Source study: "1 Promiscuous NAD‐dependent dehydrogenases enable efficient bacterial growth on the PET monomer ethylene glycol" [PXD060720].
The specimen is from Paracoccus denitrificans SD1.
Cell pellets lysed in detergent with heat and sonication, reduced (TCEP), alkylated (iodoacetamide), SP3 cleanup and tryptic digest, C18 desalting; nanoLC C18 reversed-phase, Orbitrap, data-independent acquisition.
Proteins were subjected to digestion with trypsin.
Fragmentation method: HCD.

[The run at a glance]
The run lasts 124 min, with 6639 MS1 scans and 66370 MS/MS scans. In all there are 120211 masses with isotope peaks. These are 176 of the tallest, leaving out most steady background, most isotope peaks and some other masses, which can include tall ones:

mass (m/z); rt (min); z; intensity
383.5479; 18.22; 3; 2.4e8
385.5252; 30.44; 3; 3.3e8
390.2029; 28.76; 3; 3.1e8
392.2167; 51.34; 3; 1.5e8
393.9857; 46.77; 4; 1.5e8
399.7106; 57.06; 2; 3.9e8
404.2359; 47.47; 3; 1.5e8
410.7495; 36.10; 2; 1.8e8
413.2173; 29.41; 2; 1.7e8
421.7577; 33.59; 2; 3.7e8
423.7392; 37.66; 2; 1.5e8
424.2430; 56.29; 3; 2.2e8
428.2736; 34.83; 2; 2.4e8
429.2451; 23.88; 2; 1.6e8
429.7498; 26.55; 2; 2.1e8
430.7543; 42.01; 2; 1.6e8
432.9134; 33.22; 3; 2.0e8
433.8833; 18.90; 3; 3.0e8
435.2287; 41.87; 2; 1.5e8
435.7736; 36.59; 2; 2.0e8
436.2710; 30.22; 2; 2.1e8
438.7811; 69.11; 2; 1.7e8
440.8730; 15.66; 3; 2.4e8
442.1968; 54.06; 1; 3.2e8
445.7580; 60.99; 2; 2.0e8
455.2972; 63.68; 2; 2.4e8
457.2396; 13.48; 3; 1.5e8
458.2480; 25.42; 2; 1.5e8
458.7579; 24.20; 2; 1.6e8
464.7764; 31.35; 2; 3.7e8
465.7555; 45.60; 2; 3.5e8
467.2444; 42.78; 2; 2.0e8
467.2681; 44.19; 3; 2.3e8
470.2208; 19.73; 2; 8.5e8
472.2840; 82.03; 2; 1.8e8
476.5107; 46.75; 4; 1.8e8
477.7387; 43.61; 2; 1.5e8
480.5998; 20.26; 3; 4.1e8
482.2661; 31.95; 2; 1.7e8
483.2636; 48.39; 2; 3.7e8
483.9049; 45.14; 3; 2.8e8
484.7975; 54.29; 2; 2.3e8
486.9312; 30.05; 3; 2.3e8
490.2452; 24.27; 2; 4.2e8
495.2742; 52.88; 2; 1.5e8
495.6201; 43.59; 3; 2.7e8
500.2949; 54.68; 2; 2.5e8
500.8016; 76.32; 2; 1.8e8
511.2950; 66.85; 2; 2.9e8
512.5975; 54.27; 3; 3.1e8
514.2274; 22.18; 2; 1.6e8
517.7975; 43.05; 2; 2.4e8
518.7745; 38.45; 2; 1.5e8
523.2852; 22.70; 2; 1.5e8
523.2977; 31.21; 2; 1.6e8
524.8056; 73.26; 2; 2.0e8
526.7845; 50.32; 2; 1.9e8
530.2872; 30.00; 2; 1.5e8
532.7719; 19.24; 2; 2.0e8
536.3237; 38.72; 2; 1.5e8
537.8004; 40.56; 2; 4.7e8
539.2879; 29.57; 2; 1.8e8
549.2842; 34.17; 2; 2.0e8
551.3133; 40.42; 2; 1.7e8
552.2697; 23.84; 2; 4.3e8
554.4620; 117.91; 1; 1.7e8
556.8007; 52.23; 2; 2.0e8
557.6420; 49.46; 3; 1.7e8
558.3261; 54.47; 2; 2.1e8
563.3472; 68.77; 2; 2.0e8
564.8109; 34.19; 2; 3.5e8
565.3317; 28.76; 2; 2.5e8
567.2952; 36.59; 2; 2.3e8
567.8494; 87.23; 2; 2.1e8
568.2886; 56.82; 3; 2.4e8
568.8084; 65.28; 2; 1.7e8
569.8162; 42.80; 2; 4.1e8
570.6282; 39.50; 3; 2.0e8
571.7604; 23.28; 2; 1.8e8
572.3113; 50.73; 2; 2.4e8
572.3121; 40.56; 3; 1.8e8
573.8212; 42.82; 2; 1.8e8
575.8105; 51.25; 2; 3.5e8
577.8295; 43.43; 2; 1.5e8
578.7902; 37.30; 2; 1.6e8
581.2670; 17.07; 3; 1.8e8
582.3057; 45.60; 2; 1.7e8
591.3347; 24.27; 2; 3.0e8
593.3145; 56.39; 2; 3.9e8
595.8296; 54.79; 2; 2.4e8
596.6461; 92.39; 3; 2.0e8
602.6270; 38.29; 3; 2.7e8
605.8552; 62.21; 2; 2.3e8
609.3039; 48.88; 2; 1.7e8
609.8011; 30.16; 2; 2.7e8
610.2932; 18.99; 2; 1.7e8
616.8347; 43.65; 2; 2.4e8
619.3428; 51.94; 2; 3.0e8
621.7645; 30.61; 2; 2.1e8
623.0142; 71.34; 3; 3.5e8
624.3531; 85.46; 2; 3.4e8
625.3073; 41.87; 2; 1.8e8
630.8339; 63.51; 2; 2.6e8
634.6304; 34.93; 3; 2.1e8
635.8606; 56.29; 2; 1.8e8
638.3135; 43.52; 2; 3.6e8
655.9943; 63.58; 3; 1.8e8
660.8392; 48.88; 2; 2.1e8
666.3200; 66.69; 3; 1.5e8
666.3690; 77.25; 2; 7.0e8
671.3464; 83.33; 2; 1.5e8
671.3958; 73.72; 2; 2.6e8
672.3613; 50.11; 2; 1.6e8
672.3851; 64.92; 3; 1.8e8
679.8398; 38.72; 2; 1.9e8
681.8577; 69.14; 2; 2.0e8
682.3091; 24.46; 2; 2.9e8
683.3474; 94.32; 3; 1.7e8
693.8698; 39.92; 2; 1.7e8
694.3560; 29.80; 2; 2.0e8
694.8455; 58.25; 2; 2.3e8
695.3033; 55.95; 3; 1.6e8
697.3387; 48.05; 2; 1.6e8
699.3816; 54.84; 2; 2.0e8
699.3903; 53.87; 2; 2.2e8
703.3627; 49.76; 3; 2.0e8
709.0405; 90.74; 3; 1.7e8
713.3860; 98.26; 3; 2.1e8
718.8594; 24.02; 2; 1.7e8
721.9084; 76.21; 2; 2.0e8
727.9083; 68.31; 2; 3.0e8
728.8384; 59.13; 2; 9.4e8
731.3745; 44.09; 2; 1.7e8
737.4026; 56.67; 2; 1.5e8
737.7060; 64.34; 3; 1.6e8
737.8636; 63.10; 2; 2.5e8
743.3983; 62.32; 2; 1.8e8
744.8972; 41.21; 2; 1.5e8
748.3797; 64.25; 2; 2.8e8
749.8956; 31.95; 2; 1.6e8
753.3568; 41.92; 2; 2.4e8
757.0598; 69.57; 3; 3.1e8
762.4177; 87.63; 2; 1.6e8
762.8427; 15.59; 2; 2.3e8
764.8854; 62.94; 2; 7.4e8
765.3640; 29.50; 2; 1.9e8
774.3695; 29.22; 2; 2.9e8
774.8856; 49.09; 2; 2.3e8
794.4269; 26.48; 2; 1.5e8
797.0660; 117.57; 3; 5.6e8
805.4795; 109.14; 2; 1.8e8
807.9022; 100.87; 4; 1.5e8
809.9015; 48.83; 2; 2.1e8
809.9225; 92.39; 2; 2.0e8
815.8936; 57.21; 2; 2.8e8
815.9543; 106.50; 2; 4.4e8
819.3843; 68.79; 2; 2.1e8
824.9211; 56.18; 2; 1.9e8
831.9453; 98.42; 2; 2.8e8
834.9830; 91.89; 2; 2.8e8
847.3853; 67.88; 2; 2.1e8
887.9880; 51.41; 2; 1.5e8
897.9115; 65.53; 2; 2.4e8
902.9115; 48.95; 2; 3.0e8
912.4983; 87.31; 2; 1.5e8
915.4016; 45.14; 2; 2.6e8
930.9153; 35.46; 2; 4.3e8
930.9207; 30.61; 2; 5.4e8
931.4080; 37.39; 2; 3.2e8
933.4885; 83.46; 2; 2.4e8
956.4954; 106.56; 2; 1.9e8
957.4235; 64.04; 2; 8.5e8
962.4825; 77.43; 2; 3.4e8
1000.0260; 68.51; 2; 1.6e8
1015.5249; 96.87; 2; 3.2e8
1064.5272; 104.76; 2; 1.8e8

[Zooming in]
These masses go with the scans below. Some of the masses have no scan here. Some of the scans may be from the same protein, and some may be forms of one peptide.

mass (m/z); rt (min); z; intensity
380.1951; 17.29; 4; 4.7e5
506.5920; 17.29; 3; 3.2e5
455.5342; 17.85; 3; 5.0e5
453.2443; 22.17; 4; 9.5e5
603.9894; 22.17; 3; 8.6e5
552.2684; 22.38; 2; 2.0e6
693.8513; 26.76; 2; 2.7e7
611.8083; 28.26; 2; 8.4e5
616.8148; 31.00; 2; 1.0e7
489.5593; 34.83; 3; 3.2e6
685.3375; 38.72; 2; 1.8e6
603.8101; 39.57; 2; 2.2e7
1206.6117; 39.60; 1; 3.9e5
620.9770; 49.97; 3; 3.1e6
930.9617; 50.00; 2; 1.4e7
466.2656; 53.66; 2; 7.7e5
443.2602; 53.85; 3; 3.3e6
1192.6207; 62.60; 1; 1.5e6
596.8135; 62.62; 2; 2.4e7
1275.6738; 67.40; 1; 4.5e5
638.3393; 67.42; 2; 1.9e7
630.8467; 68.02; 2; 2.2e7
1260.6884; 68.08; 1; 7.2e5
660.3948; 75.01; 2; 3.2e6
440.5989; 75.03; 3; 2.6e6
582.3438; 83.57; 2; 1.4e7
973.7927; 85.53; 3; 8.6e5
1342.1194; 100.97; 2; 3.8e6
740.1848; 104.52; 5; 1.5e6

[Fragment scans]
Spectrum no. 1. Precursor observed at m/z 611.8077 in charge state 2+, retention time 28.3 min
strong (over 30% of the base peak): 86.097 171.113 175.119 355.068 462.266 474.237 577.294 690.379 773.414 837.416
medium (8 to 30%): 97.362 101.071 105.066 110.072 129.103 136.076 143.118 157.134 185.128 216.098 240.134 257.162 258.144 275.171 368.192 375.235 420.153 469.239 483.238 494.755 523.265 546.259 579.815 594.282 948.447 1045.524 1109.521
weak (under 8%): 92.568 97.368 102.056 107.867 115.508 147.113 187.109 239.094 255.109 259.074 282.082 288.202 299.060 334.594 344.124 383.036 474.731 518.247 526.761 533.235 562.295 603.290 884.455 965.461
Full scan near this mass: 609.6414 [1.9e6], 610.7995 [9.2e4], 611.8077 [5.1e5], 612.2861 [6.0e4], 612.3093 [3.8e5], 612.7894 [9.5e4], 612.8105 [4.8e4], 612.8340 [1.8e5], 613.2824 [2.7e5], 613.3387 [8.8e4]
Likeliest peptide: LGSQM[+15.9949]IDSSIR
Estimated confidence: confident
From: ATP synthase subunit delta (atpH, A1B8N7)
Explained peaks:
m/z 690.379: y(6)
m/z 86.097: imm L/I
m/z 577.294: y(5)
m/z 837.416: y(7)
m/z 462.266: y(4)
m/z 773.414: y(7)-CH4SO
m/z 171.113: b(2)
m/z 474.237: y(8)-H2O^2
m/z 175.119: y(1)
m/z 1109.521: y(10)
m/z 216.098: internal-SQ
m/z 101.071: imm Q
m/z 1045.524: y(10)-CH4SO
m/z 143.118: a(2)
m/z 948.447: y(8)-NH3
m/z 546.259: y(10)-H2O^2
m/z 483.238: y(8)^2
m/z 375.235: y(3)
m/z 420.153: internal-GSQM[+15.9949]
m/z 258.144: b(3)
m/z 368.192: b(4)-H2O
m/z 494.755: y(9)-CH4SO^2
m/z 240.134: b(3)-H2O
m/z 469.239: b(5)-CH4SO
m/z 965.461: y(8)
m/z 533.235: b(5)
m/z 474.731: y(8)-NH3^2
m/z 526.761: y(9)^2
m/z 603.290: parent-NH3^2
m/z 518.247: y(9)-NH3^2
m/z 288.202: y(2)

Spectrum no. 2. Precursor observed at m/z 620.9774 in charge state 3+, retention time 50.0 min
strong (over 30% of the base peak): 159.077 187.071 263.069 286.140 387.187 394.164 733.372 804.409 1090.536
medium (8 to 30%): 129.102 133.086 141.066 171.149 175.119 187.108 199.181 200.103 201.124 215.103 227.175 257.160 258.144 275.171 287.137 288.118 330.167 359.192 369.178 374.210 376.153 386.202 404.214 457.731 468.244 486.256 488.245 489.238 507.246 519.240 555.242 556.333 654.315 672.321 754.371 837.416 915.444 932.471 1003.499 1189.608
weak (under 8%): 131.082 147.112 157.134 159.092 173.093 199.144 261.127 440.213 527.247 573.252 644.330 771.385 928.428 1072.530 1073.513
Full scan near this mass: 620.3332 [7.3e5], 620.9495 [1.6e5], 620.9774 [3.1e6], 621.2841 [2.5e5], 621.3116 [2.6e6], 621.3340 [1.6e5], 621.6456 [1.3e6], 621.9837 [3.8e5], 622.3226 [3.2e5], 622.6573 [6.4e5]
Likeliest peptide: GEVTADVVSAQALTDEQK
Estimated confidence: confident
From: ATP synthase subunit delta (atpH, A1B8N7)
Explained peaks:
m/z 187.071: b(2)
m/z 804.409: y(7)
m/z 733.372: y(6)
m/z 159.077: a(2)
m/z 1090.536: y(10)
m/z 387.187: b(4)
m/z 286.140: b(3)
m/z 288.118: internal-TAD
m/z 519.240: y(4)
m/z 932.471: y(8)
m/z 915.444: y(8)-NH3
m/z 258.144: a(3)
m/z 386.202: y(3)-H2O
m/z 171.149: internal-VV-CO
m/z 672.321: b(7)
m/z 1189.608: y(11)
m/z 275.171: y(2)
m/z 1003.499: y(9)
m/z 330.167: internal-EVT
m/z 404.214: y(3)
m/z 287.137: internal-SAQ
m/z 369.178: b(4)-H2O
m/z 457.731: y(8)-H2O^2
m/z 187.108: internal-VS
m/z 129.102: y(1)-H2O
m/z 555.242: b(6)-H2O
m/z 359.192: a(4)
m/z 201.124: internal-VT
m/z 200.103: internal-AQ
m/z 215.103: internal-DV
m/z 654.315: b(7)-H2O
m/z 257.160: y(2)-H2O
m/z 440.213: b(5)-H2O
m/z 147.112: y(1)
m/z 573.252: b(6)
m/z 173.093: internal-TA
m/z 1073.513: y(10)-NH3
m/z 771.385: b(8)
m/z 199.144: internal-VV
m/z 1072.530: y(10)-H2O

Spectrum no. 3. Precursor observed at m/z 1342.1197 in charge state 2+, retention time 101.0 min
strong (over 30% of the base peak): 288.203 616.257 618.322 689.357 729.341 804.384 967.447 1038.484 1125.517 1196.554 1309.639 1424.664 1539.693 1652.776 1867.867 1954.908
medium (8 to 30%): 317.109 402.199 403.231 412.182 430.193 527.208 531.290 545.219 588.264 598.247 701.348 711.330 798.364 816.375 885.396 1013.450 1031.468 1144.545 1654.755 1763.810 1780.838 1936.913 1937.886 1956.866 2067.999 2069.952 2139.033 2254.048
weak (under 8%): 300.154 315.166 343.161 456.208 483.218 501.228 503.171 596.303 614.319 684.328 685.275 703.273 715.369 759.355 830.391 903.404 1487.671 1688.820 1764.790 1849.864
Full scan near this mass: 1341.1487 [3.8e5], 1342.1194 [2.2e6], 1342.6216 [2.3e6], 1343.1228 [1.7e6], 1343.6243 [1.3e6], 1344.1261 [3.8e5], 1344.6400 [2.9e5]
Likeliest peptide: DSGGIDALSSQIDDLASAYDASQDLR
Estimated confidence: confident
From: ATP synthase subunit delta (atpH, A1B8N7)
Explained peaks:
m/z 1125.517: y(10)
m/z 1954.908: y(18)
m/z 1539.693: y(14)
m/z 1196.554: y(11)
m/z 967.447: y(8)
m/z 689.357: y(6)
m/z 1867.867: y(17)
m/z 1652.776: y(15)
m/z 616.257: b(7)
m/z 288.203: y(2)
m/z 804.384: y(7)
m/z 1038.484: y(9)
m/z 729.341: b(8)
m/z 1309.639: y(12)
m/z 1424.664: y(13)
m/z 618.322: y(5)
m/z 317.109: b(4)
m/z 1780.838: y(16)
m/z 2067.999: y(19)
m/z 598.247: b(7)-H2O
m/z 816.375: b(9)
m/z 430.193: b(5)
m/z 711.330: b(8)-H2O
m/z 1763.810: y(16)-NH3
m/z 403.231: y(3)
m/z 701.348: a(8)
m/z 1937.886: y(18)-NH3
m/z 1031.468: b(11)
m/z 1144.545: b(12)
m/z 545.219: b(6)
m/z 531.290: y(4)
m/z 798.364: b(9)-H2O
m/z 2254.048: y(21)
m/z 527.208: b(6)-H2O
m/z 1013.450: b(11)-H2O
m/z 402.199: a(5)
m/z 2139.033: y(20)
m/z 412.182: b(5)-H2O
m/z 588.264: a(7)
m/z 885.396: b(10)-H2O
m/z 315.166: internal-SGGI
m/z 300.154: internal-IDA
m/z 343.161: internal-GGID
m/z 1849.864: y(17)-H2O
m/z 903.404: b(10)

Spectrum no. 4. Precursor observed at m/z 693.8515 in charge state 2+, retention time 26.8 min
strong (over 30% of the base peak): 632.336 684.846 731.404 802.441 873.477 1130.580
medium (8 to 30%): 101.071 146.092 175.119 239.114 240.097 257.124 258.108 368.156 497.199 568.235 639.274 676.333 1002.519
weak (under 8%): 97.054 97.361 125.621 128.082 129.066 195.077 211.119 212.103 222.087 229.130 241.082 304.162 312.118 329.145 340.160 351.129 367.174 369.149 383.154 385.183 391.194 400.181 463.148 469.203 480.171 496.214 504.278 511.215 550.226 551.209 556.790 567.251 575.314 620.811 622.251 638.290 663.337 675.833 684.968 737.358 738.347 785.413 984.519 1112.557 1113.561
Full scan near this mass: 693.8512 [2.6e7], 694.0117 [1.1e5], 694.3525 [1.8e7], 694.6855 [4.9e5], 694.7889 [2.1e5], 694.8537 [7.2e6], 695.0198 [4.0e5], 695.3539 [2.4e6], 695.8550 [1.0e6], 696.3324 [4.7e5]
Likeliest peptide: QQQEAAVGALSER
Estimated confidence: confident
From: ATP synthase subunit delta (atpH, A1B8N7)
Explained peaks:
m/z 684.846: parent-H2O^2
m/z 632.336: y(6)
m/z 802.441: y(8)
m/z 873.477: y(9)
m/z 731.404: y(7)
m/z 1130.580: y(11)
m/z 1002.519: y(10)
m/z 368.156: b(3)-NH3
m/z 240.097: b(2)-NH3
m/z 497.199: b(4)-NH3
m/z 257.124: b(2)
m/z 239.114: b(2)-H2O
m/z 568.235: b(5)-NH3
m/z 258.108: internal-QE
m/z 101.071: a(1)
m/z 175.119: y(1)
m/z 639.274: b(6)-NH3
m/z 391.194: y(3)
m/z 504.278: y(4)
m/z 329.145: internal-QEA
m/z 1113.561: y(11)-NH3
m/z 496.214: b(4)-H2O
m/z 367.174: b(3)-H2O
m/z 575.314: y(5)
m/z 556.790: y(11)-H2O^2
m/z 129.066: internal-GA
m/z 385.183: b(3)
m/z 567.251: b(5)-H2O
m/z 638.290: b(6)-H2O
m/z 400.181: internal-QEAA
m/z 304.162: y(2)
m/z 984.519: y(10)-H2O
m/z 785.413: y(8)-NH3
m/z 738.347: b(7)-NH3
m/z 737.358: b(7)-H2O
m/z 229.130: a(2)

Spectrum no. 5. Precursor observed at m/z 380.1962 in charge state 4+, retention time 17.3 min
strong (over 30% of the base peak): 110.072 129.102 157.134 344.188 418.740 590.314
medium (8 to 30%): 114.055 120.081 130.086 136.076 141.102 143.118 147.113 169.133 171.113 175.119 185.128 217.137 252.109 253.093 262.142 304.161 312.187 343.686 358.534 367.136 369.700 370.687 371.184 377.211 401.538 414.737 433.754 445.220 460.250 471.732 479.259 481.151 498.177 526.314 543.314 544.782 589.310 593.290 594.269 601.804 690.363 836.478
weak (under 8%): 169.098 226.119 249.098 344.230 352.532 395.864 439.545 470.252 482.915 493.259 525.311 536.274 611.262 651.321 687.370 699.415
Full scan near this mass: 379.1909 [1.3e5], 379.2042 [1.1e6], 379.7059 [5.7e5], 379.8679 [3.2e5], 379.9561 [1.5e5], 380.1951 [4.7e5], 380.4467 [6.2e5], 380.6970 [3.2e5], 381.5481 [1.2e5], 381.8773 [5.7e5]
Likeliest peptide: ALMNHDHRPLADK
Estimated confidence: confident
From: Peptidoglycan glycosyltransferase (Pden_4035, A1B9A7)
Explained peaks:
m/z 157.134: a(2)
m/z 418.740: y(7)^2
m/z 129.102: y(1)-H2O
m/z 110.072: imm H
m/z 130.086: y(1)-NH3
m/z 445.220: y(11)^3
m/z 147.113: y(1)
m/z 544.782: y(9)^2
m/z 498.177: internal-MNHD
m/z 601.804: y(10)^2
m/z 185.128: b(2)
m/z 367.136: internal-NHD
m/z 836.478: y(7)
m/z 543.314: y(5)
m/z 262.142: y(2)
m/z 401.538: y(10)^3
m/z 482.915: y(12)^3
m/z 536.274: y(9)-NH3^2
m/z 699.415: y(6)

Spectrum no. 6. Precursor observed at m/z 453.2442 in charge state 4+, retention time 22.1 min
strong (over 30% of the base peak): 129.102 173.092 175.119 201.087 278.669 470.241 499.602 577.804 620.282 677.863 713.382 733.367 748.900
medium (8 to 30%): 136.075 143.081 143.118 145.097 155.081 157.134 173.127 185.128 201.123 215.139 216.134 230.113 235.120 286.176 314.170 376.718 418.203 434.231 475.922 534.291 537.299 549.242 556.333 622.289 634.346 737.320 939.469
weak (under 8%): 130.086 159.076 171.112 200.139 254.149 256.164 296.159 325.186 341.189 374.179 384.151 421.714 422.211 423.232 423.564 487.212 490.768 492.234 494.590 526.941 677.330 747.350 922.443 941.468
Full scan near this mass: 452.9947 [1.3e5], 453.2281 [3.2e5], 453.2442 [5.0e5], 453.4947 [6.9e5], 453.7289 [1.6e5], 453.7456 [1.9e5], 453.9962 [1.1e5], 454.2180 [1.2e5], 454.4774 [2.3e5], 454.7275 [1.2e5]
Likeliest peptide: AEIAASLSKPGGGDQRPR
Estimated confidence: confident
From: Isoprenyl transferase (Pden_3995, A1B967)
Explained peaks:
m/z 470.241: y(9)^2
m/z 173.092: a(2)
m/z 278.669: y(4)^2
m/z 201.087: b(2)
m/z 577.804: y(11)^2
m/z 713.382: y(14)^2
m/z 499.602: y(15)^3
m/z 677.863: y(13)^2
m/z 175.119: y(1)
m/z 748.900: y(15)^2
m/z 157.134: internal-IA-CO
m/z 185.128: internal-IA
m/z 475.922: y(14)^3
m/z 155.081: internal-PG
m/z 634.346: y(12)^2
m/z 534.291: y(10)^2
m/z 216.134: internal-SK
m/z 556.333: y(4)
m/z 201.123: internal-SL
m/z 230.113: internal-AAS
m/z 173.127: internal-SL-CO
m/z 286.176: a(3)
m/z 537.299: y(16)^3
m/z 143.081: internal-AA
m/z 314.170: b(3)
m/z 939.469: y(9)
m/z 922.443: y(9)-NH3
m/z 159.076: internal-AS
m/z 256.164: internal-IAA
m/z 384.151: internal-PGGGD
m/z 296.159: b(3)-H2O
m/z 421.714: y(8)^2
m/z 423.232: y(12)^3
Likely interfering peptide: TALAMGADR, charge 2, m/z 453.23; its peaks: y(4) 418.203, y(5) 549.242, y(6) 620.282, y(7) 733.367

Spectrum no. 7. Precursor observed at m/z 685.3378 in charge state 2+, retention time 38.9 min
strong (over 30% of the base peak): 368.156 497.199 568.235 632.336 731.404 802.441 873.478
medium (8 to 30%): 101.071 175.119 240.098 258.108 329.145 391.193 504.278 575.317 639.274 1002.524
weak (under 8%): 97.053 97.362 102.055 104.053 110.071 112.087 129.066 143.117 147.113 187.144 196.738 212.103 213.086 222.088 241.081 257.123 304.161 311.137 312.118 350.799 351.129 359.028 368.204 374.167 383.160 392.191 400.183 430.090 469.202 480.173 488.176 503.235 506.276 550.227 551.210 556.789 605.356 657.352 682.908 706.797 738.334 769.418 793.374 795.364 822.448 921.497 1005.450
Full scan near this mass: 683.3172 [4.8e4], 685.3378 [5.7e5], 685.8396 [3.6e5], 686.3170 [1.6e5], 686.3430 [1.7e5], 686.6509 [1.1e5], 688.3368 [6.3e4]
Relative to scan 4, this peptide measures about 17.03 Da lighter. The peaks in common include that scan's y(3), y(4), y(5), y(6), y(7), y(8), y(9) and y(10). Shifted by that mass: that scan's b(2) to 240.098, b(3) to 368.156.
Likeliest peptide: [-17.0265]-QQQEAAVGALSER
Estimated confidence: confident
From: ATP synthase subunit delta (atpH, A1B8N7)
Explained peaks:
m/z 632.336: y(6)
m/z 802.441: y(8)
m/z 731.404: y(7)
m/z 497.199: b(4)
m/z 568.235: b(5)
m/z 368.156: b(3)
m/z 873.478: y(9)
m/z 240.098: b(2)
m/z 258.108: internal-QE
m/z 329.145: internal-QEA
m/z 639.274: b(6)
m/z 1002.524: y(10)
m/z 175.119: y(1)
m/z 391.193: y(3)
m/z 504.278: y(4)
m/z 101.071: imm Q
m/z 575.317: y(5)
m/z 480.173: b(4)-NH3
m/z 556.789: y(11)-H2O^2
m/z 551.210: b(5)-NH3
m/z 351.129: b(3)-NH3
m/z 304.161: y(2)
m/z 257.123: internal-QQ
m/z 469.202: a(4)
m/z 550.227: b(5)-H2O
m/z 374.167: y(3)-NH3
m/z 400.183: internal-QEAA
m/z 222.088: b(2)-H2O
m/z 311.137: internal-QEA-H2O
m/z 212.103: a(2)
m/z 795.364: b(8)
m/z 738.334: b(7)
m/z 102.055: imm E
m/z 112.087: imm R-NH3
m/z 129.066: internal-GA

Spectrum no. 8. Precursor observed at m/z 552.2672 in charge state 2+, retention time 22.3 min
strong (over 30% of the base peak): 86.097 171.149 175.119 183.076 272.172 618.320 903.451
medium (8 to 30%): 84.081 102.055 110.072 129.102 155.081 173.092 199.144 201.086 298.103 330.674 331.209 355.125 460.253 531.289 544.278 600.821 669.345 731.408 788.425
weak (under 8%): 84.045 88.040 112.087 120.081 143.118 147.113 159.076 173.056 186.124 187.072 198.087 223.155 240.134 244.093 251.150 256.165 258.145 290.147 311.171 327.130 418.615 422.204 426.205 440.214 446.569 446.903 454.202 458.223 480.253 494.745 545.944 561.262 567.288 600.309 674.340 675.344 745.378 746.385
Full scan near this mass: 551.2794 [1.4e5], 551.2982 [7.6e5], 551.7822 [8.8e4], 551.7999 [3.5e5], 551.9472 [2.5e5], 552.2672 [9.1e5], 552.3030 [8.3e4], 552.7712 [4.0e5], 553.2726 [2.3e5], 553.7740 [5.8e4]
Likeliest peptide: EADGLSAEGVR
Estimated confidence: confident
From: Isoprenyl transferase (Pden_3995, A1B967)
Explained peaks:
m/z 618.320: y(6)
m/z 86.097: imm L/I
m/z 903.451: y(9)
m/z 175.119: y(1)
m/z 183.076: b(2)-H2O
m/z 173.092: a(2)
m/z 355.125: b(4)-H2O
m/z 531.289: y(5)
m/z 788.425: y(8)
m/z 331.209: y(3)
m/z 298.103: b(3)-H2O
m/z 460.253: y(4)
m/z 102.055: a(1)
m/z 201.086: b(2)
m/z 731.408: y(7)
m/z 88.040: imm D
m/z 84.045: imm E-H2O
m/z 187.072: internal-AD
m/z 240.134: internal-GLS-H2O
m/z 159.076: internal-SA
m/z 112.087: imm R-NH3
m/z 173.056: internal-DG
m/z 258.145: internal-GLS
m/z 600.309: y(6)-H2O
m/z 244.093: internal-ADG

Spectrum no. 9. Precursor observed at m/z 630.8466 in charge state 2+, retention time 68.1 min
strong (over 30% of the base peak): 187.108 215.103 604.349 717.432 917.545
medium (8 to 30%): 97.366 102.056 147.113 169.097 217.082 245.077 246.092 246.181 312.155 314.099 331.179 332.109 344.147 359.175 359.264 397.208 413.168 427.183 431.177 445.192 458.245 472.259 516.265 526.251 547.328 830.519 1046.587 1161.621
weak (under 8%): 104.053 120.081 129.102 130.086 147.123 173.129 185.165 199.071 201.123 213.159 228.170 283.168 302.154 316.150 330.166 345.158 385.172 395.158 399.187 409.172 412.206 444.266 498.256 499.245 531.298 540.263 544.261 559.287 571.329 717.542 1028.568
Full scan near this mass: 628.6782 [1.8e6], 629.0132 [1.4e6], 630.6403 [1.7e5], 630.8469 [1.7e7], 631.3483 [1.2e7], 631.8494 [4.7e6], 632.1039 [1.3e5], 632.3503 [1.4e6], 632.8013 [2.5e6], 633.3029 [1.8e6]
Likeliest peptide: VDESLIGGMIVK
Estimated confidence: confident
From: ATP synthase subunit delta (atpH, A1B8N7)
Explained peaks:
m/z 604.349: y(6)
m/z 717.432: y(7)
m/z 215.103: b(2)
m/z 917.545: y(9)
m/z 187.108: a(2)
m/z 359.175: internal-IGGM
m/z 830.519: y(8)
m/z 1046.587: y(10)
m/z 1161.621: y(11)
m/z 246.181: y(2)
m/z 147.113: y(1)
m/z 245.077: internal-DE
m/z 332.109: internal-DES
m/z 344.147: b(3)
m/z 547.328: y(5)
m/z 314.099: internal-DES-H2O
m/z 102.056: imm E
m/z 445.192: internal-DESL
m/z 413.168: b(4)-H2O
m/z 359.264: y(3)
m/z 246.092: internal-GGM
m/z 516.265: a(5)
m/z 312.155: internal-ESL-H2O
m/z 217.082: internal-ES
m/z 526.251: b(5)-H2O
m/z 431.177: b(4)
m/z 544.261: b(5)
m/z 129.102: y(1)-H2O
m/z 130.086: y(1)-NH3
m/z 201.123: internal-SL
m/z 199.071: internal-ES-H2O
m/z 330.166: internal-ESL
m/z 104.053: imm M
m/z 185.165: internal-IV-CO
m/z 302.154: internal-GMI
m/z 316.150: a(3)
m/z 213.159: internal-IV
m/z 228.170: y(2)-H2O
m/z 173.129: internal-SL-CO

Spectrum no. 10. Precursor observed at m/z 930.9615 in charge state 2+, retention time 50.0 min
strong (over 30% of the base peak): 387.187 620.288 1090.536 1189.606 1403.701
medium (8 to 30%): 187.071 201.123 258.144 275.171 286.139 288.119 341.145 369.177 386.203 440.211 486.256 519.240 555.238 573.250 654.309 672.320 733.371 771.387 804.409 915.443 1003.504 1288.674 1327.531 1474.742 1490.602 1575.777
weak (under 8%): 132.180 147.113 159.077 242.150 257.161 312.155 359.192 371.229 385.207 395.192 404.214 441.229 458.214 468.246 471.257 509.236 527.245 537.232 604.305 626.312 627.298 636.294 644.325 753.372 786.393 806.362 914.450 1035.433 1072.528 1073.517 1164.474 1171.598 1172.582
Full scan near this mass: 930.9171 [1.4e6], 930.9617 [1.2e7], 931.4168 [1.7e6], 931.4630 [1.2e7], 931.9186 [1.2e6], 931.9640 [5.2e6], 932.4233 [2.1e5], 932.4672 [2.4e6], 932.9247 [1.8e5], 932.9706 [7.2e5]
The same neutral mass as scan 2, at another charge and at about the same time. Shared peaks include that scan's y(2), y(3), y(4), y(6), y(7), y(9), y(10) and y(11).
Likeliest peptide: GEVTADVVSAQALTDEQK
Estimated confidence: confident
From: ATP synthase subunit delta (atpH, A1B8N7)
Explained peaks:
m/z 1090.536: y(10)
m/z 1189.606: y(11)
m/z 387.187: b(4)
m/z 1403.701: y(13)
m/z 620.288: y(5)
m/z 1003.504: y(9)
m/z 804.409: y(7)
m/z 286.139: b(3)
m/z 672.320: b(7)
m/z 1288.674: y(12)
m/z 187.071: b(2)
m/z 258.144: a(3)
m/z 573.250: b(6)
m/z 733.371: y(6)
m/z 1474.742: y(14)
m/z 654.309: b(7)-H2O
m/z 555.238: b(6)-H2O
m/z 288.119: internal-TAD
m/z 519.240: y(4)
m/z 369.177: b(4)-H2O
m/z 915.443: y(8)-NH3
m/z 1575.777: y(15)
m/z 440.211: b(5)-H2O
m/z 201.123: internal-VT
m/z 771.387: b(8)
m/z 386.203: y(3)-H2O
m/z 275.171: y(2)
m/z 385.207: internal-ADVV
m/z 644.325: a(7)
m/z 359.192: a(4)
m/z 404.214: y(3)
m/z 159.077: a(2)
m/z 753.372: b(8)-H2O
m/z 914.450: y(8)-H2O
m/z 1171.598: y(11)-H2O
m/z 1172.582: y(11)-NH3
m/z 1072.528: y(10)-H2O
m/z 1073.517: y(10)-NH3
m/z 257.161: y(2)-H2O
m/z 147.113: y(1)
m/z 786.393: y(7)-H2O
Likely interfering peptide: TGVIYYENDSDVNESR, charge 2, m/z 930.92; its peaks: b(4) 371.229, y(5) 604.305, y(7) 806.362, y(9) 1035.433, y(10) 1164.474, y(11) 1327.531, y(12) 1490.602

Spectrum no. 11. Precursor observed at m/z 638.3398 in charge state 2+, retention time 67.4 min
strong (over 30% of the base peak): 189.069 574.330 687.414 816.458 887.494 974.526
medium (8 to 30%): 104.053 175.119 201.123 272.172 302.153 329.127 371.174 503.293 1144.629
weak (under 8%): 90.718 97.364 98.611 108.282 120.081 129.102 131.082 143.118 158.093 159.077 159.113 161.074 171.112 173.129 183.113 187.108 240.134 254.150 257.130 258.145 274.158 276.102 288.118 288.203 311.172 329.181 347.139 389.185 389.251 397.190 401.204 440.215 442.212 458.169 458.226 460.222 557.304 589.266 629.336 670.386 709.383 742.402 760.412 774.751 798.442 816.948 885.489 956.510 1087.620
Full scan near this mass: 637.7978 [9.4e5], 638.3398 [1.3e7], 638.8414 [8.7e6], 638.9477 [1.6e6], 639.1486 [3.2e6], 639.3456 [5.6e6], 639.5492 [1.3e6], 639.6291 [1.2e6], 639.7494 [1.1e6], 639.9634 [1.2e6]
Likeliest peptide: MGLSAELANTLR
Estimated confidence: confident
From: ATP synthase subunit delta (atpH, A1B8N7)
Explained peaks:
m/z 974.526: y(9)
m/z 816.458: y(7)
m/z 189.069: b(2)
m/z 887.494: y(8)
m/z 687.414: y(6)
m/z 574.330: y(5)
m/z 104.053: imm M
m/z 302.153: b(3)
m/z 1144.629: y(11)
m/z 503.293: y(4)
m/z 175.119: y(1)
m/z 371.174: b(4)-H2O
m/z 201.123: internal-LS
m/z 143.118: internal-GL-CO
m/z 240.134: internal-GLS-H2O
m/z 258.145: internal-GLS
m/z 956.510: y(9)-H2O
m/z 1087.620: y(10)
m/z 288.118: internal-SAE
m/z 161.074: a(2)
m/z 159.077: internal-SA
m/z 389.185: b(4)
m/z 389.251: y(3)
m/z 311.172: internal-NTL-H2O
m/z 288.203: y(2)
m/z 171.112: internal-GL
m/z 401.204: internal-LSAE
m/z 442.212: b(5)-H2O
m/z 798.442: y(7)-H2O
m/z 173.129: internal-LS-CO
m/z 131.082: internal-SA-CO
m/z 629.336: parent-H2O^2
m/z 329.181: internal-NTL
m/z 460.222: b(5)
m/z 589.266: b(6)
m/z 183.113: internal-LS-H2O
m/z 670.386: y(6)-NH3
m/z 274.158: a(3)
m/z 557.304: y(5)-NH3
m/z 158.093: y(1)-NH3

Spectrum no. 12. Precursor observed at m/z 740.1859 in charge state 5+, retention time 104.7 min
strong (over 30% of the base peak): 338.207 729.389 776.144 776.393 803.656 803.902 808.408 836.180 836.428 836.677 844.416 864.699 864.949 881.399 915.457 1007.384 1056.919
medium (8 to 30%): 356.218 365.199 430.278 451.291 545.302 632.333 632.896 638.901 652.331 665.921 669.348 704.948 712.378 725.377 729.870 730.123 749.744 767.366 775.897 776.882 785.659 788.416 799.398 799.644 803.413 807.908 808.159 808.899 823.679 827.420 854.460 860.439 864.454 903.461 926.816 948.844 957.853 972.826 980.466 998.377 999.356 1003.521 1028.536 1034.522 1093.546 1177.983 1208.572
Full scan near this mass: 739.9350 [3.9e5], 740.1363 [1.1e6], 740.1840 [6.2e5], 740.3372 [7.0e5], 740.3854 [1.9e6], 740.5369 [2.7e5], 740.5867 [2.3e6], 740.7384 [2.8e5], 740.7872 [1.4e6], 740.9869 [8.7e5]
Likeliest peptide: not identified

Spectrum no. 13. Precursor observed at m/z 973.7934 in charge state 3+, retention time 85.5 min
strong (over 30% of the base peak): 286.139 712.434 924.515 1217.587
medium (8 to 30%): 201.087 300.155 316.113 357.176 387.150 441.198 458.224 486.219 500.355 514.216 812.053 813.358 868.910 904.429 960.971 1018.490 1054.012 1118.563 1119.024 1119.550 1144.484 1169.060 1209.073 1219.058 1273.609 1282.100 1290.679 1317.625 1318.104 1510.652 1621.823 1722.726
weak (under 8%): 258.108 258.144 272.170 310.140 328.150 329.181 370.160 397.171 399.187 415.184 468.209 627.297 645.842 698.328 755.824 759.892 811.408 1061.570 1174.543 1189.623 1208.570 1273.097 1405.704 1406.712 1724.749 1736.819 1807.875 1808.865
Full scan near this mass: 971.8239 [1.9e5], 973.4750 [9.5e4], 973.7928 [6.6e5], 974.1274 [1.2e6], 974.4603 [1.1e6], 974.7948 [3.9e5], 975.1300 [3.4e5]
Likeliest peptide: GEVAEPTEADLADCLDTAGHPDPDLVIR
Estimated confidence: probable
From: Isoprenyl transferase (Pden_3995, A1B967)
Explained peaks:
m/z 1217.587: y(23)^2
m/z 712.434: y(6)
m/z 924.515: y(8)
m/z 286.139: b(3)
m/z 357.176: b(4)
m/z 1018.490: y(19)^2
m/z 1054.012: y(20)^2
m/z 500.355: y(4)
m/z 486.219: b(5)
m/z 904.429: y(17)^2
m/z 960.971: y(18)^2
m/z 458.224: a(5)
m/z 1209.073: y(23)-NH3^2
m/z 514.216: internal-PTEAD
m/z 1290.679: y(12)
m/z 1317.625: y(25)^2
m/z 1621.823: y(15)
m/z 201.087: internal-AE
m/z 813.358: b(8)
m/z 868.910: y(16)^2
m/z 1169.060: y(22)^2
m/z 1282.100: y(24)^2
m/z 1273.609: y(24)-NH3^2
m/z 300.155: internal-EVA
m/z 441.198: internal-DPDL
m/z 316.113: internal-EAD
m/z 468.209: b(5)-H2O
m/z 1208.570: y(23)-H2O^2
m/z 1808.865: y(17) 13C
m/z 1736.819: y(16)
m/z 399.187: internal-AEPT
m/z 1189.623: y(11)
m/z 1807.875: y(17)
m/z 811.408: y(15)^2
m/z 258.144: a(3)
m/z 328.150: internal-EPT
m/z 1061.570: y(9)
m/z 329.181: a(4)
m/z 310.140: internal-PDP
m/z 415.184: internal-DLAD
m/z 627.297: internal-PTEADL
m/z 1273.097: y(24)-H2O^2
m/z 759.892: y(14)^2
m/z 645.842: y(12)^2
m/z 1405.704: y(13)

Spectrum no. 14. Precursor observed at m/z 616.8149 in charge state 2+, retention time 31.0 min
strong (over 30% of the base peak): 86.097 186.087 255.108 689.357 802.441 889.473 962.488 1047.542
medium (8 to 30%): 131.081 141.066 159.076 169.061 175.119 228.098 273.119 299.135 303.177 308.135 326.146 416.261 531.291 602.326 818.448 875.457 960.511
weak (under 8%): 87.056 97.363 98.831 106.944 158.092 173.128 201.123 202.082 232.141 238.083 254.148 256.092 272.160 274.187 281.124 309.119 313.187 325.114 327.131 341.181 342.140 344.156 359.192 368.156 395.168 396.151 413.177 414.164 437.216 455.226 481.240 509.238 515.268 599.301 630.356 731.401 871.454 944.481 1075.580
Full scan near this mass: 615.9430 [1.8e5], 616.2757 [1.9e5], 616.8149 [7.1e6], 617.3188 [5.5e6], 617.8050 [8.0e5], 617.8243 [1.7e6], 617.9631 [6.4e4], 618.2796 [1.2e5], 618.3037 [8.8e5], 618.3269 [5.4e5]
Likeliest peptide: ANSASISADIAGR
Estimated confidence: confident
From: ATP synthase subunit delta (atpH, A1B8N7)
Explained peaks:
m/z 689.357: y(7)
m/z 889.473: y(9)
m/z 86.097: imm L/I
m/z 802.441: y(8)
m/z 186.087: b(2)
m/z 255.108: b(3)-H2O
m/z 1047.542: y(11)
m/z 273.119: b(3)
m/z 960.511: y(10)
m/z 602.326: y(6)
m/z 416.261: y(4)
m/z 159.076: internal-SA
m/z 169.061: b(2)-NH3
m/z 326.146: b(4)-H2O
m/z 531.291: y(5)
m/z 303.177: y(3)
m/z 141.066: internal-SA-H2O
m/z 131.081: internal-SA-CO
m/z 175.119: y(1)
m/z 173.128: internal-SI-CO
m/z 272.160: internal-ASI
m/z 201.123: internal-SI
m/z 232.141: y(2)
m/z 256.092: b(3)-NH3
m/z 158.092: a(2)
m/z 515.268: y(11)-H2O^2
m/z 413.177: b(5)-H2O
m/z 327.131: b(4)-NH3
m/z 414.164: b(5)-NH3
m/z 359.192: internal-SASI
m/z 202.082: internal-NS
m/z 254.148: internal-ASI-H2O
m/z 87.056: imm N
m/z 344.156: b(4)

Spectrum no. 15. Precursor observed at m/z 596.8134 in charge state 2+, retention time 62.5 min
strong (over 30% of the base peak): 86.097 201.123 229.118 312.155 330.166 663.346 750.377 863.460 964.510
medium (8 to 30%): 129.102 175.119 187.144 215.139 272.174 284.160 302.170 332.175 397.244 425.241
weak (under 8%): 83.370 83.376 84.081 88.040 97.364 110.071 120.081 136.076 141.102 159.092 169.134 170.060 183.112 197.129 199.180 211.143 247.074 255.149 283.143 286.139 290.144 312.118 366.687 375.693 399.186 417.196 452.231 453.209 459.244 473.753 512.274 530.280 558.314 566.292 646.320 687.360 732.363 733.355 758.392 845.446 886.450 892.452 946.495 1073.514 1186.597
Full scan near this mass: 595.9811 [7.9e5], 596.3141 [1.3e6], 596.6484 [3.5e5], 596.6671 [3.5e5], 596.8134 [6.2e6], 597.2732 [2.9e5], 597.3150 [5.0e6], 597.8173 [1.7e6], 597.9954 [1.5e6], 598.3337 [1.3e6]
Likeliest peptide: DLTLSPLYDR
Estimated confidence: confident
From: ATP synthase subunit delta (atpH, A1B8N7)
Explained peaks:
m/z 201.123: a(2)
m/z 750.377: y(6)
m/z 663.346: y(5)
m/z 229.118: b(2)
m/z 964.510: y(8)
m/z 863.460: y(7)
m/z 312.155: b(3)-H2O
m/z 86.097: imm L/I
m/z 330.166: b(3)
m/z 187.144: internal-LT-CO
m/z 175.119: y(1)
m/z 215.139: internal-LT
m/z 332.175: y(5)^2
m/z 425.241: b(4)-H2O
m/z 302.170: a(3)
m/z 566.292: y(4)
m/z 646.320: y(5)-NH3
m/z 473.753: y(8)-H2O^2
m/z 375.693: y(6)^2
m/z 453.209: y(3)
m/z 197.129: internal-LT-H2O
m/z 366.687: y(6)-H2O^2
m/z 290.144: y(2)
m/z 946.495: y(8)-H2O
m/z 733.355: y(6)-NH3
m/z 512.274: b(5)-H2O
m/z 845.446: y(7)-H2O
m/z 530.280: b(5)
m/z 211.143: internal-PL
m/z 136.076: imm Y
m/z 732.363: y(6)-H2O
m/z 88.040: a(1)

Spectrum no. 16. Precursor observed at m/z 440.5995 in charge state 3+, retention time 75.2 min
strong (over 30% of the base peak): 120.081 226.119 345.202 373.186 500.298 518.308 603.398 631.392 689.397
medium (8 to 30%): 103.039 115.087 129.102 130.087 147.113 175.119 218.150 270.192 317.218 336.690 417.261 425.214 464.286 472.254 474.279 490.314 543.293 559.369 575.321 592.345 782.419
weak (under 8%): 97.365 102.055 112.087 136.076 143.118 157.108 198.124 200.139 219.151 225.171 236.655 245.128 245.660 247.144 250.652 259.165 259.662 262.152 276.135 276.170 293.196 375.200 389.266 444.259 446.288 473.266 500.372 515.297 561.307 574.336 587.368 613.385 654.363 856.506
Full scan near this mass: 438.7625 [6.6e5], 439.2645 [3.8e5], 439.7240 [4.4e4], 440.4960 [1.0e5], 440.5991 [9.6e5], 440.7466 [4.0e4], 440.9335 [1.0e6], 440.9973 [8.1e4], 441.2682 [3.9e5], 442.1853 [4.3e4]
Likeliest peptide: RLFTLPQFVAK
Estimated confidence: confident
From: ATP synthase subunit delta (atpH, A1B8N7)
Explained peaks:
m/z 518.308: b(4)
m/z 689.397: y(6)
m/z 345.202: y(6)^2
m/z 500.298: b(4)-H2O
m/z 226.119: internal-PQ
m/z 631.392: b(5)
m/z 373.186: internal-PQF
m/z 603.398: a(5)
m/z 120.081: imm F
m/z 129.102: y(1)-H2O
m/z 464.286: y(4)
m/z 417.261: b(3)
m/z 147.113: y(1)
m/z 490.314: a(4)
m/z 218.150: y(2)
m/z 592.345: y(5)
m/z 472.254: internal-PQFV
m/z 270.192: b(2)
m/z 543.293: internal-PQFVA
m/z 575.321: y(5)-NH3
m/z 336.690: y(6)-NH3^2
m/z 130.087: y(1)-NH3
m/z 317.218: y(3)
m/z 250.652: b(4)-H2O^2
m/z 375.200: internal-QFV
m/z 219.151: internal-FV-CO
m/z 198.124: internal-PQ-CO
m/z 276.135: internal-QF
m/z 389.266: a(3)
m/z 247.144: internal-FV
m/z 200.139: y(2)-H2O
m/z 112.087: imm R-NH3
m/z 613.385: b(5)-H2O
m/z 856.506: b(7)

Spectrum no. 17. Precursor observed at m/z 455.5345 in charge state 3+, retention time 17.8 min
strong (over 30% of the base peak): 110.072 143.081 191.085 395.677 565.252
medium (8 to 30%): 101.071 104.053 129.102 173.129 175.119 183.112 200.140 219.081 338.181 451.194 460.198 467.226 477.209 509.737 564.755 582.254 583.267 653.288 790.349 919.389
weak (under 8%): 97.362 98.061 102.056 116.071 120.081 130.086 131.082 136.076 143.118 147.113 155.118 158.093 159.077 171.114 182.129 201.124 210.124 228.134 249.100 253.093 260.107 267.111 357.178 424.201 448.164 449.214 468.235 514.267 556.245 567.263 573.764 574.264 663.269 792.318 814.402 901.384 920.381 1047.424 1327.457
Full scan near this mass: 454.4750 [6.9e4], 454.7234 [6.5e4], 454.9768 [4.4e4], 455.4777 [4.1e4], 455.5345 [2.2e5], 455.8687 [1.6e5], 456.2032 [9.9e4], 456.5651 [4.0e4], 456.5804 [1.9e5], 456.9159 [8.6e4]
Likeliest peptide: SMQVEHADEYR
Estimated confidence: confident
From: Peptidoglycan glycosyltransferase (Pden_4035, A1B9A7)
Explained peaks:
m/z 191.085: a(2)
m/z 565.252: y(9)-NH3^2
m/z 395.677: y(6)^2
m/z 110.072: imm H
m/z 653.288: y(5)
m/z 338.181: y(2)
m/z 564.755: y(9)-H2O^2
m/z 104.053: imm M
m/z 919.389: y(7)
m/z 790.349: y(6)
m/z 101.071: imm Q
m/z 175.119: y(1)
m/z 582.254: y(4)
m/z 509.737: y(8)^2
m/z 460.198: y(7)^2
m/z 451.194: y(7)-H2O^2
m/z 219.081: b(2)
m/z 200.140: internal-QV-CO
m/z 467.226: y(3)
m/z 136.076: imm Y
m/z 449.214: y(3)-H2O
m/z 102.056: imm E
m/z 574.264: y(9)^2 13C
m/z 573.764: y(9)^2
m/z 228.134: internal-QV
m/z 901.384: y(7)-H2O
m/z 357.178: internal-QVE
m/z 158.093: y(1)-NH3
m/z 260.107: internal-MQ

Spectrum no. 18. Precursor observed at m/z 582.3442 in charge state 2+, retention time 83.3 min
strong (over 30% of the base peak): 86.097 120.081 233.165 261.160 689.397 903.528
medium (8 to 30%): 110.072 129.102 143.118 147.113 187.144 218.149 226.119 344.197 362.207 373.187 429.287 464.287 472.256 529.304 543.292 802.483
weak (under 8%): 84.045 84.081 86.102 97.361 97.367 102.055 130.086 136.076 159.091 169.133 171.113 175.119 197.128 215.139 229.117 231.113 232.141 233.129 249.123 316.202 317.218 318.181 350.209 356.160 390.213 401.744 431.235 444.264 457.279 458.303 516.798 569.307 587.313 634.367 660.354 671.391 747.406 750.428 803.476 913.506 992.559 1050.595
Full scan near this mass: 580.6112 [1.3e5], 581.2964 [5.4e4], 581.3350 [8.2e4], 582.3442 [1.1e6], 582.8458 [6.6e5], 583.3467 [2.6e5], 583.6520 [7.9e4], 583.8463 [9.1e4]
Relative to scan 16, this peptide measures about 156.10 Da lighter. The peaks in common include scan 16's y(1), y(2), y(3), y(4) and y(6). Shifted by that mass: scan 16's b(3) to 261.160 (b(2) here), b(4) to 362.207 (b(3) here).
Likeliest peptide: LFTLPQFVAK
Estimated confidence: confident
From: ATP synthase subunit delta (atpH, A1B8N7)
Explained peaks:
m/z 689.397: y(6)
m/z 86.097: imm L/I
m/z 233.165: a(2)
m/z 120.081: imm F
m/z 903.528: y(8)
m/z 261.160: b(2)
m/z 344.197: b(3)-H2O
m/z 362.207: b(3)
m/z 472.256: internal-PQFV
m/z 373.187: internal-PQF
m/z 802.483: y(7)
m/z 187.144: internal-TL-CO
m/z 226.119: internal-PQ
m/z 543.292: internal-PQFVA
m/z 464.287: y(4)
m/z 147.113: y(1)
m/z 218.149: y(2)
m/z 143.118: internal-VA-CO
m/z 129.102: y(1)-H2O
m/z 516.798: y(9)-H2O^2
m/z 171.113: internal-VA
m/z 215.139: internal-TL
m/z 197.128: internal-TL-H2O
m/z 249.123: internal-FT
m/z 130.086: y(1)-NH3
m/z 84.081: imm K-NH3
m/z 231.113: internal-FT-H2O
m/z 1050.595: y(9)
m/z 318.181: internal-FVA
m/z 317.218: y(3)
m/z 401.744: y(7)^2
m/z 457.279: b(4)-H2O
m/z 84.045: imm Q-NH3

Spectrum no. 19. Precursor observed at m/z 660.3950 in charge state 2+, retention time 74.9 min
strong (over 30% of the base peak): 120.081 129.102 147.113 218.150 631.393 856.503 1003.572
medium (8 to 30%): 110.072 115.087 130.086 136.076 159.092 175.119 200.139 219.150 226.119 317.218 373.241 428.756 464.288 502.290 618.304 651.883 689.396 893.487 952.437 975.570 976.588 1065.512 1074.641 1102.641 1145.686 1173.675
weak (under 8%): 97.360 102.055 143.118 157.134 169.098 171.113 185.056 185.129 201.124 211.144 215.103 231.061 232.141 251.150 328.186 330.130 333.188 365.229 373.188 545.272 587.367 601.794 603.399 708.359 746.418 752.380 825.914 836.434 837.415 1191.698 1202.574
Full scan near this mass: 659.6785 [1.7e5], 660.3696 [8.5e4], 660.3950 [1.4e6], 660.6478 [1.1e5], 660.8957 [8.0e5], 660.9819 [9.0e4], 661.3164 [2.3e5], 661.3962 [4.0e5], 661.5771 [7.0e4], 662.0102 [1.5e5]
The same neutral mass as scan 16, in a different charge state and at about the same time. Recurring here: that scan's b(5), b(7), y(1), y(2), y(3), y(4) and y(6).
Likeliest peptide: RLFTLPQFVAK
Estimated confidence: confident
From: ATP synthase subunit delta (atpH, A1B8N7)
Explained peaks:
m/z 120.081: imm F
m/z 856.503: b(7)
m/z 631.393: b(5)
m/z 218.150: y(2)
m/z 1003.572: b(8)
m/z 147.113: y(1)
m/z 129.102: y(1)-H2O
m/z 1102.641: b(9)
m/z 1074.641: a(9)
m/z 130.086: y(1)-NH3
m/z 226.119: internal-PQ
m/z 1173.675: b(10)
m/z 502.290: b(8)^2
m/z 317.218: y(3)
m/z 428.756: b(7)^2
m/z 200.139: y(2)-H2O
m/z 651.883: parent-NH3^2
m/z 689.396: y(6)
m/z 1145.686: a(10)
m/z 464.288: y(4)
m/z 373.188: internal-PQF
m/z 143.118: internal-VA-CO
m/z 603.399: a(5)
m/z 171.113: internal-VA
m/z 211.144: internal-LP
m/z 201.124: y(2)-NH3
Likely interfering peptide: DDVFTSIHIDEYEVAAR, charge 3, m/z 660.65; its peaks: y(1) 175.119, b(2) 231.061, b(3) 330.130, y(7) 837.415, y(8) 952.437, y(10) 1202.574

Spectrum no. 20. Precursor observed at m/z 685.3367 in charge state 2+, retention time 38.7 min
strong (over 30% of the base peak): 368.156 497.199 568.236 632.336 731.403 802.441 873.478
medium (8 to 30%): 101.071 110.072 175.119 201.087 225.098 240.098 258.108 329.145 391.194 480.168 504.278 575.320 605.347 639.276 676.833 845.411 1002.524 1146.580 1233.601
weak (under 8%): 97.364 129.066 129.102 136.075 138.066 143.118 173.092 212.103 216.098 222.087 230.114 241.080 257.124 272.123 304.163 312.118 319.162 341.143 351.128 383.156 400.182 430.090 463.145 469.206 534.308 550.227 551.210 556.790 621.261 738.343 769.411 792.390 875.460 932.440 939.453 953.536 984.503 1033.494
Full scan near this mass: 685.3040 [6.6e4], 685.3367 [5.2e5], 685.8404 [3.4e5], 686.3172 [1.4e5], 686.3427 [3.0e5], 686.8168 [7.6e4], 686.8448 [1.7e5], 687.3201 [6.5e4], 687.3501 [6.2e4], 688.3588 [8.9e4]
Same precursor as scan 7 and at about the same time. The peaks in common include that scan's y(3), y(4), y(5), y(6), y(7), y(8), y(9) and y(10).
Likeliest peptide: [-17.0265]-QQQEAAVGALSER
Estimated confidence: confident
From: ATP synthase subunit delta (atpH, A1B8N7)
Explained peaks:
m/z 632.336: y(6)
m/z 802.441: y(8)
m/z 731.403: y(7)
m/z 568.236: b(5)
m/z 497.199: b(4)
m/z 368.156: b(3)
m/z 873.478: y(9)
m/z 329.145: internal-QEA
m/z 258.108: internal-QE
m/z 240.098: b(2)
m/z 639.276: b(6)
m/z 1002.524: y(10)
m/z 175.119: y(1)
m/z 391.194: y(3)
m/z 504.278: y(4)
m/z 101.071: imm Q
m/z 575.320: y(5)
m/z 480.168: b(4)-NH3
m/z 201.087: internal-EA
m/z 551.210: b(5)-NH3
m/z 173.092: internal-EA-CO
m/z 351.128: b(3)-NH3
m/z 556.790: y(11)-H2O^2
m/z 212.103: a(2)
m/z 550.227: b(5)-H2O
m/z 129.066: internal-GA
m/z 400.182: internal-QEAA
m/z 469.206: a(4)
m/z 272.123: internal-EAA
m/z 230.114: internal-QE-CO
m/z 257.124: internal-QQ
m/z 621.261: b(6)-H2O
m/z 222.087: b(2)-H2O
m/z 738.343: b(7)
m/z 304.163: y(2)
m/z 984.503: y(10)-H2O

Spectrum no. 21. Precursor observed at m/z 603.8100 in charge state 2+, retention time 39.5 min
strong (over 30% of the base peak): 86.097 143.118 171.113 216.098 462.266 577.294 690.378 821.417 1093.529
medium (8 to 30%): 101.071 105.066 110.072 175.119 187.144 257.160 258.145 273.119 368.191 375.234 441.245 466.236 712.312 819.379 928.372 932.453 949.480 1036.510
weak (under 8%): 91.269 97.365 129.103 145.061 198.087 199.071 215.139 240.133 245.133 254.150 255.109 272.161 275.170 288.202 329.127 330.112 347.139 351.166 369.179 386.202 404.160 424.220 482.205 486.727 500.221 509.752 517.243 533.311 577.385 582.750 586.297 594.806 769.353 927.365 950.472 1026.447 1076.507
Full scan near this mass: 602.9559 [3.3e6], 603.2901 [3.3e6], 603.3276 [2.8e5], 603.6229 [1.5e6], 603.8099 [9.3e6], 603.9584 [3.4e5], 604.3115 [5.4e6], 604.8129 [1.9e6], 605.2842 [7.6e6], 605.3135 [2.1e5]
Compared with scan 1, the neutral mass is about 16.00 Da lighter. Shared peaks include that scan's b(2), b(3), y(1), y(2), y(3), y(4), y(5) and y(6). Moved by the same mass: that scan's b(5) to 517.243, y(7) to 821.417, y(8) to 949.480, y(10) to 1093.529.
Likeliest peptide: LGSQMIDSSIR
Estimated confidence: confident
From: ATP synthase subunit delta (atpH, A1B8N7)
Explained peaks:
m/z 821.417: y(7)
m/z 690.378: y(6)
m/z 86.097: imm L/I
m/z 577.294: y(5)
m/z 462.266: y(4)
m/z 143.118: a(2)
m/z 171.113: b(2)
m/z 1093.529: y(10)
m/z 216.098: internal-SQ
m/z 175.119: y(1)
m/z 101.071: imm Q
m/z 932.453: y(8)-NH3
m/z 466.236: y(8)-H2O^2
m/z 368.191: b(4)-H2O
m/z 949.480: y(8)
m/z 1036.510: y(9)
m/z 273.119: internal-GSQ
m/z 258.145: b(3)
m/z 375.234: y(3)
m/z 198.087: internal-SQ-H2O
m/z 509.752: y(9)-H2O^2
m/z 517.243: b(5)
m/z 347.139: internal-SQM
m/z 404.160: internal-GSQM
m/z 240.133: b(3)-H2O
m/z 255.109: internal-GSQ-H2O
m/z 386.202: b(4)
m/z 369.179: b(4)-NH3
m/z 1076.507: y(10)-NH3
m/z 329.127: internal-SQM-H2O
m/z 245.133: internal-MI
m/z 594.806: parent-H2O^2
m/z 288.202: y(2)
m/z 500.221: b(5)-NH3
m/z 145.061: internal-GS

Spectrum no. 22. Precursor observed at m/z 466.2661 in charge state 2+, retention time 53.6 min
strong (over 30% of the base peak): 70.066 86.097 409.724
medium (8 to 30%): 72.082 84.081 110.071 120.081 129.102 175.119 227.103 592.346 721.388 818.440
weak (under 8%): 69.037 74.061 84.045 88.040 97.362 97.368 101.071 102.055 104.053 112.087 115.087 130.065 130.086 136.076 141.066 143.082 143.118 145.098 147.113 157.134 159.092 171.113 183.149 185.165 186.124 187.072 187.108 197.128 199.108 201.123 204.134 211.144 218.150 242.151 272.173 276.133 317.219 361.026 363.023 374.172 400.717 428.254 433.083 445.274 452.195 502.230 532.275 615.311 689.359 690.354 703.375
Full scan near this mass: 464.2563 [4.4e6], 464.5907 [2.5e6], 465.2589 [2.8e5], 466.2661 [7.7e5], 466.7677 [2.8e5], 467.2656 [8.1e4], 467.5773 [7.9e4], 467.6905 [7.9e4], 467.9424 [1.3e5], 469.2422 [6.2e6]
Likeliest peptide: LPEFQLGK
Estimated confidence: confident
From: Peptidoglycan glycosyltransferase (Pden_4035, A1B9A7)
Explained peaks:
m/z 86.097: imm L/I
m/z 409.724: y(7)^2
m/z 70.066: imm P
m/z 721.388: y(6)
m/z 818.440: y(7)
m/z 120.081: imm F
m/z 592.346: y(5)
m/z 227.103: internal-PE
m/z 129.102: y(1)-H2O
m/z 84.081: imm K-NH3
m/z 84.045: imm E-H2O
m/z 183.149: a(2)
m/z 147.113: y(1)
m/z 204.134: y(2)
m/z 199.108: internal-PE-CO
m/z 101.071: imm Q
m/z 143.118: internal-LG-CO
m/z 317.219: y(3)
m/z 102.055: imm E
m/z 211.144: b(2)
m/z 130.086: y(1)-NH3
m/z 615.311: b(5)
m/z 187.108: y(2)-NH3
m/z 502.230: internal-PEFQ
m/z 400.717: y(7)-H2O^2
m/z 276.133: internal-FQ
m/z 445.274: y(4)
m/z 374.172: internal-PEF
m/z 242.151: internal-QL
m/z 186.124: y(2)-H2O
m/z 171.113: internal-LG
m/z 703.375: y(6)-H2O
m/z 428.254: y(4)-NH3

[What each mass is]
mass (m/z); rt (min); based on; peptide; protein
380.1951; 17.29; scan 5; ALMNHDHRPLADK; Peptidoglycan glycosyltransferase (A1B9A7)
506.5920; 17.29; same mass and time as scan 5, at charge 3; ALMNHDHRPLADK; Peptidoglycan glycosyltransferase (A1B9A7)
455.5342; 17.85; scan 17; SMQVEHADEYR; Peptidoglycan glycosyltransferase (A1B9A7)
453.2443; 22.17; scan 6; AEIAASLSKPGGGDQRPR; Isoprenyl transferase (A1B967)
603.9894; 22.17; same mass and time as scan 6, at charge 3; AEIAASLSKPGGGDQRPR; Isoprenyl transferase (A1B967)
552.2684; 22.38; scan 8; EADGLSAEGVR; Isoprenyl transferase (A1B967)
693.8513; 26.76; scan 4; QQQEAAVGALSER; atpH
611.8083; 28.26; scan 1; LGSQM[+15.9949]IDSSIR; atpH
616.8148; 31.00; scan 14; ANSASISADIAGR; atpH
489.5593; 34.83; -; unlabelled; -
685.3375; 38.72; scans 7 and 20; [-17.0265]-QQQEAAVGALSER; atpH
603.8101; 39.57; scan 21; LGSQMIDSSIR; atpH
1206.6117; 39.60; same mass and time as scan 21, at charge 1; LGSQMIDSSIR; atpH
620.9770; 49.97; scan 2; GEVTADVVSAQALTDEQK; atpH
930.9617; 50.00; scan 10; GEVTADVVSAQALTDEQK; atpH
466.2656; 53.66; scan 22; LPEFQLGK; Peptidoglycan glycosyltransferase (A1B9A7)
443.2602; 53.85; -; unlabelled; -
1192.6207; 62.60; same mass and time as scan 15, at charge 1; DLTLSPLYDR; atpH
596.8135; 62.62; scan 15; DLTLSPLYDR; atpH
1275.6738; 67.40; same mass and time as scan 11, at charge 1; MGLSAELANTLR; atpH
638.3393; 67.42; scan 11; MGLSAELANTLR; atpH
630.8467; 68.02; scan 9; VDESLIGGMIVK; atpH
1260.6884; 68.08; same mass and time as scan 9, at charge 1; VDESLIGGMIVK; atpH
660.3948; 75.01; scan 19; RLFTLPQFVAK; atpH
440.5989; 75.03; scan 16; RLFTLPQFVAK; atpH
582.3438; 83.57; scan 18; LFTLPQFVAK; atpH
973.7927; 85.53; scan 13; GEVAEPTEADLADCLDTAGHPDPDLVIR; Isoprenyl transferase (A1B967)
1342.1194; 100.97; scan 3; DSGGIDALSSQIDDLASAYDASQDLR; atpH
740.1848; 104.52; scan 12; unlabelled; -

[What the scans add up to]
- Scans 1, 2, 3, 4, 7, 9, 10, 11, 14, 15, 16, 18, 19, 20 and 21: 10 peptides of ATP synthase subunit delta (atpH, A1B8N7). These scans cover residues 4-16, 27-87, 94-104, 114-131 and 152-174 of its 188 residues.
- Scans 5, 17 and 22: 3 peptides of Peptidoglycan glycosyltransferase (Pden_4035, A1B9A7). These scans cover residues 39-49, 197-204 and 305-317 of its 647 residues.
- Scans 6, 8 and 13: 3 peptides of Isoprenyl transferase (Pden_3995, A1B967). These scans cover residues 2-19, 96-106 and 165-192 of its 244 residues.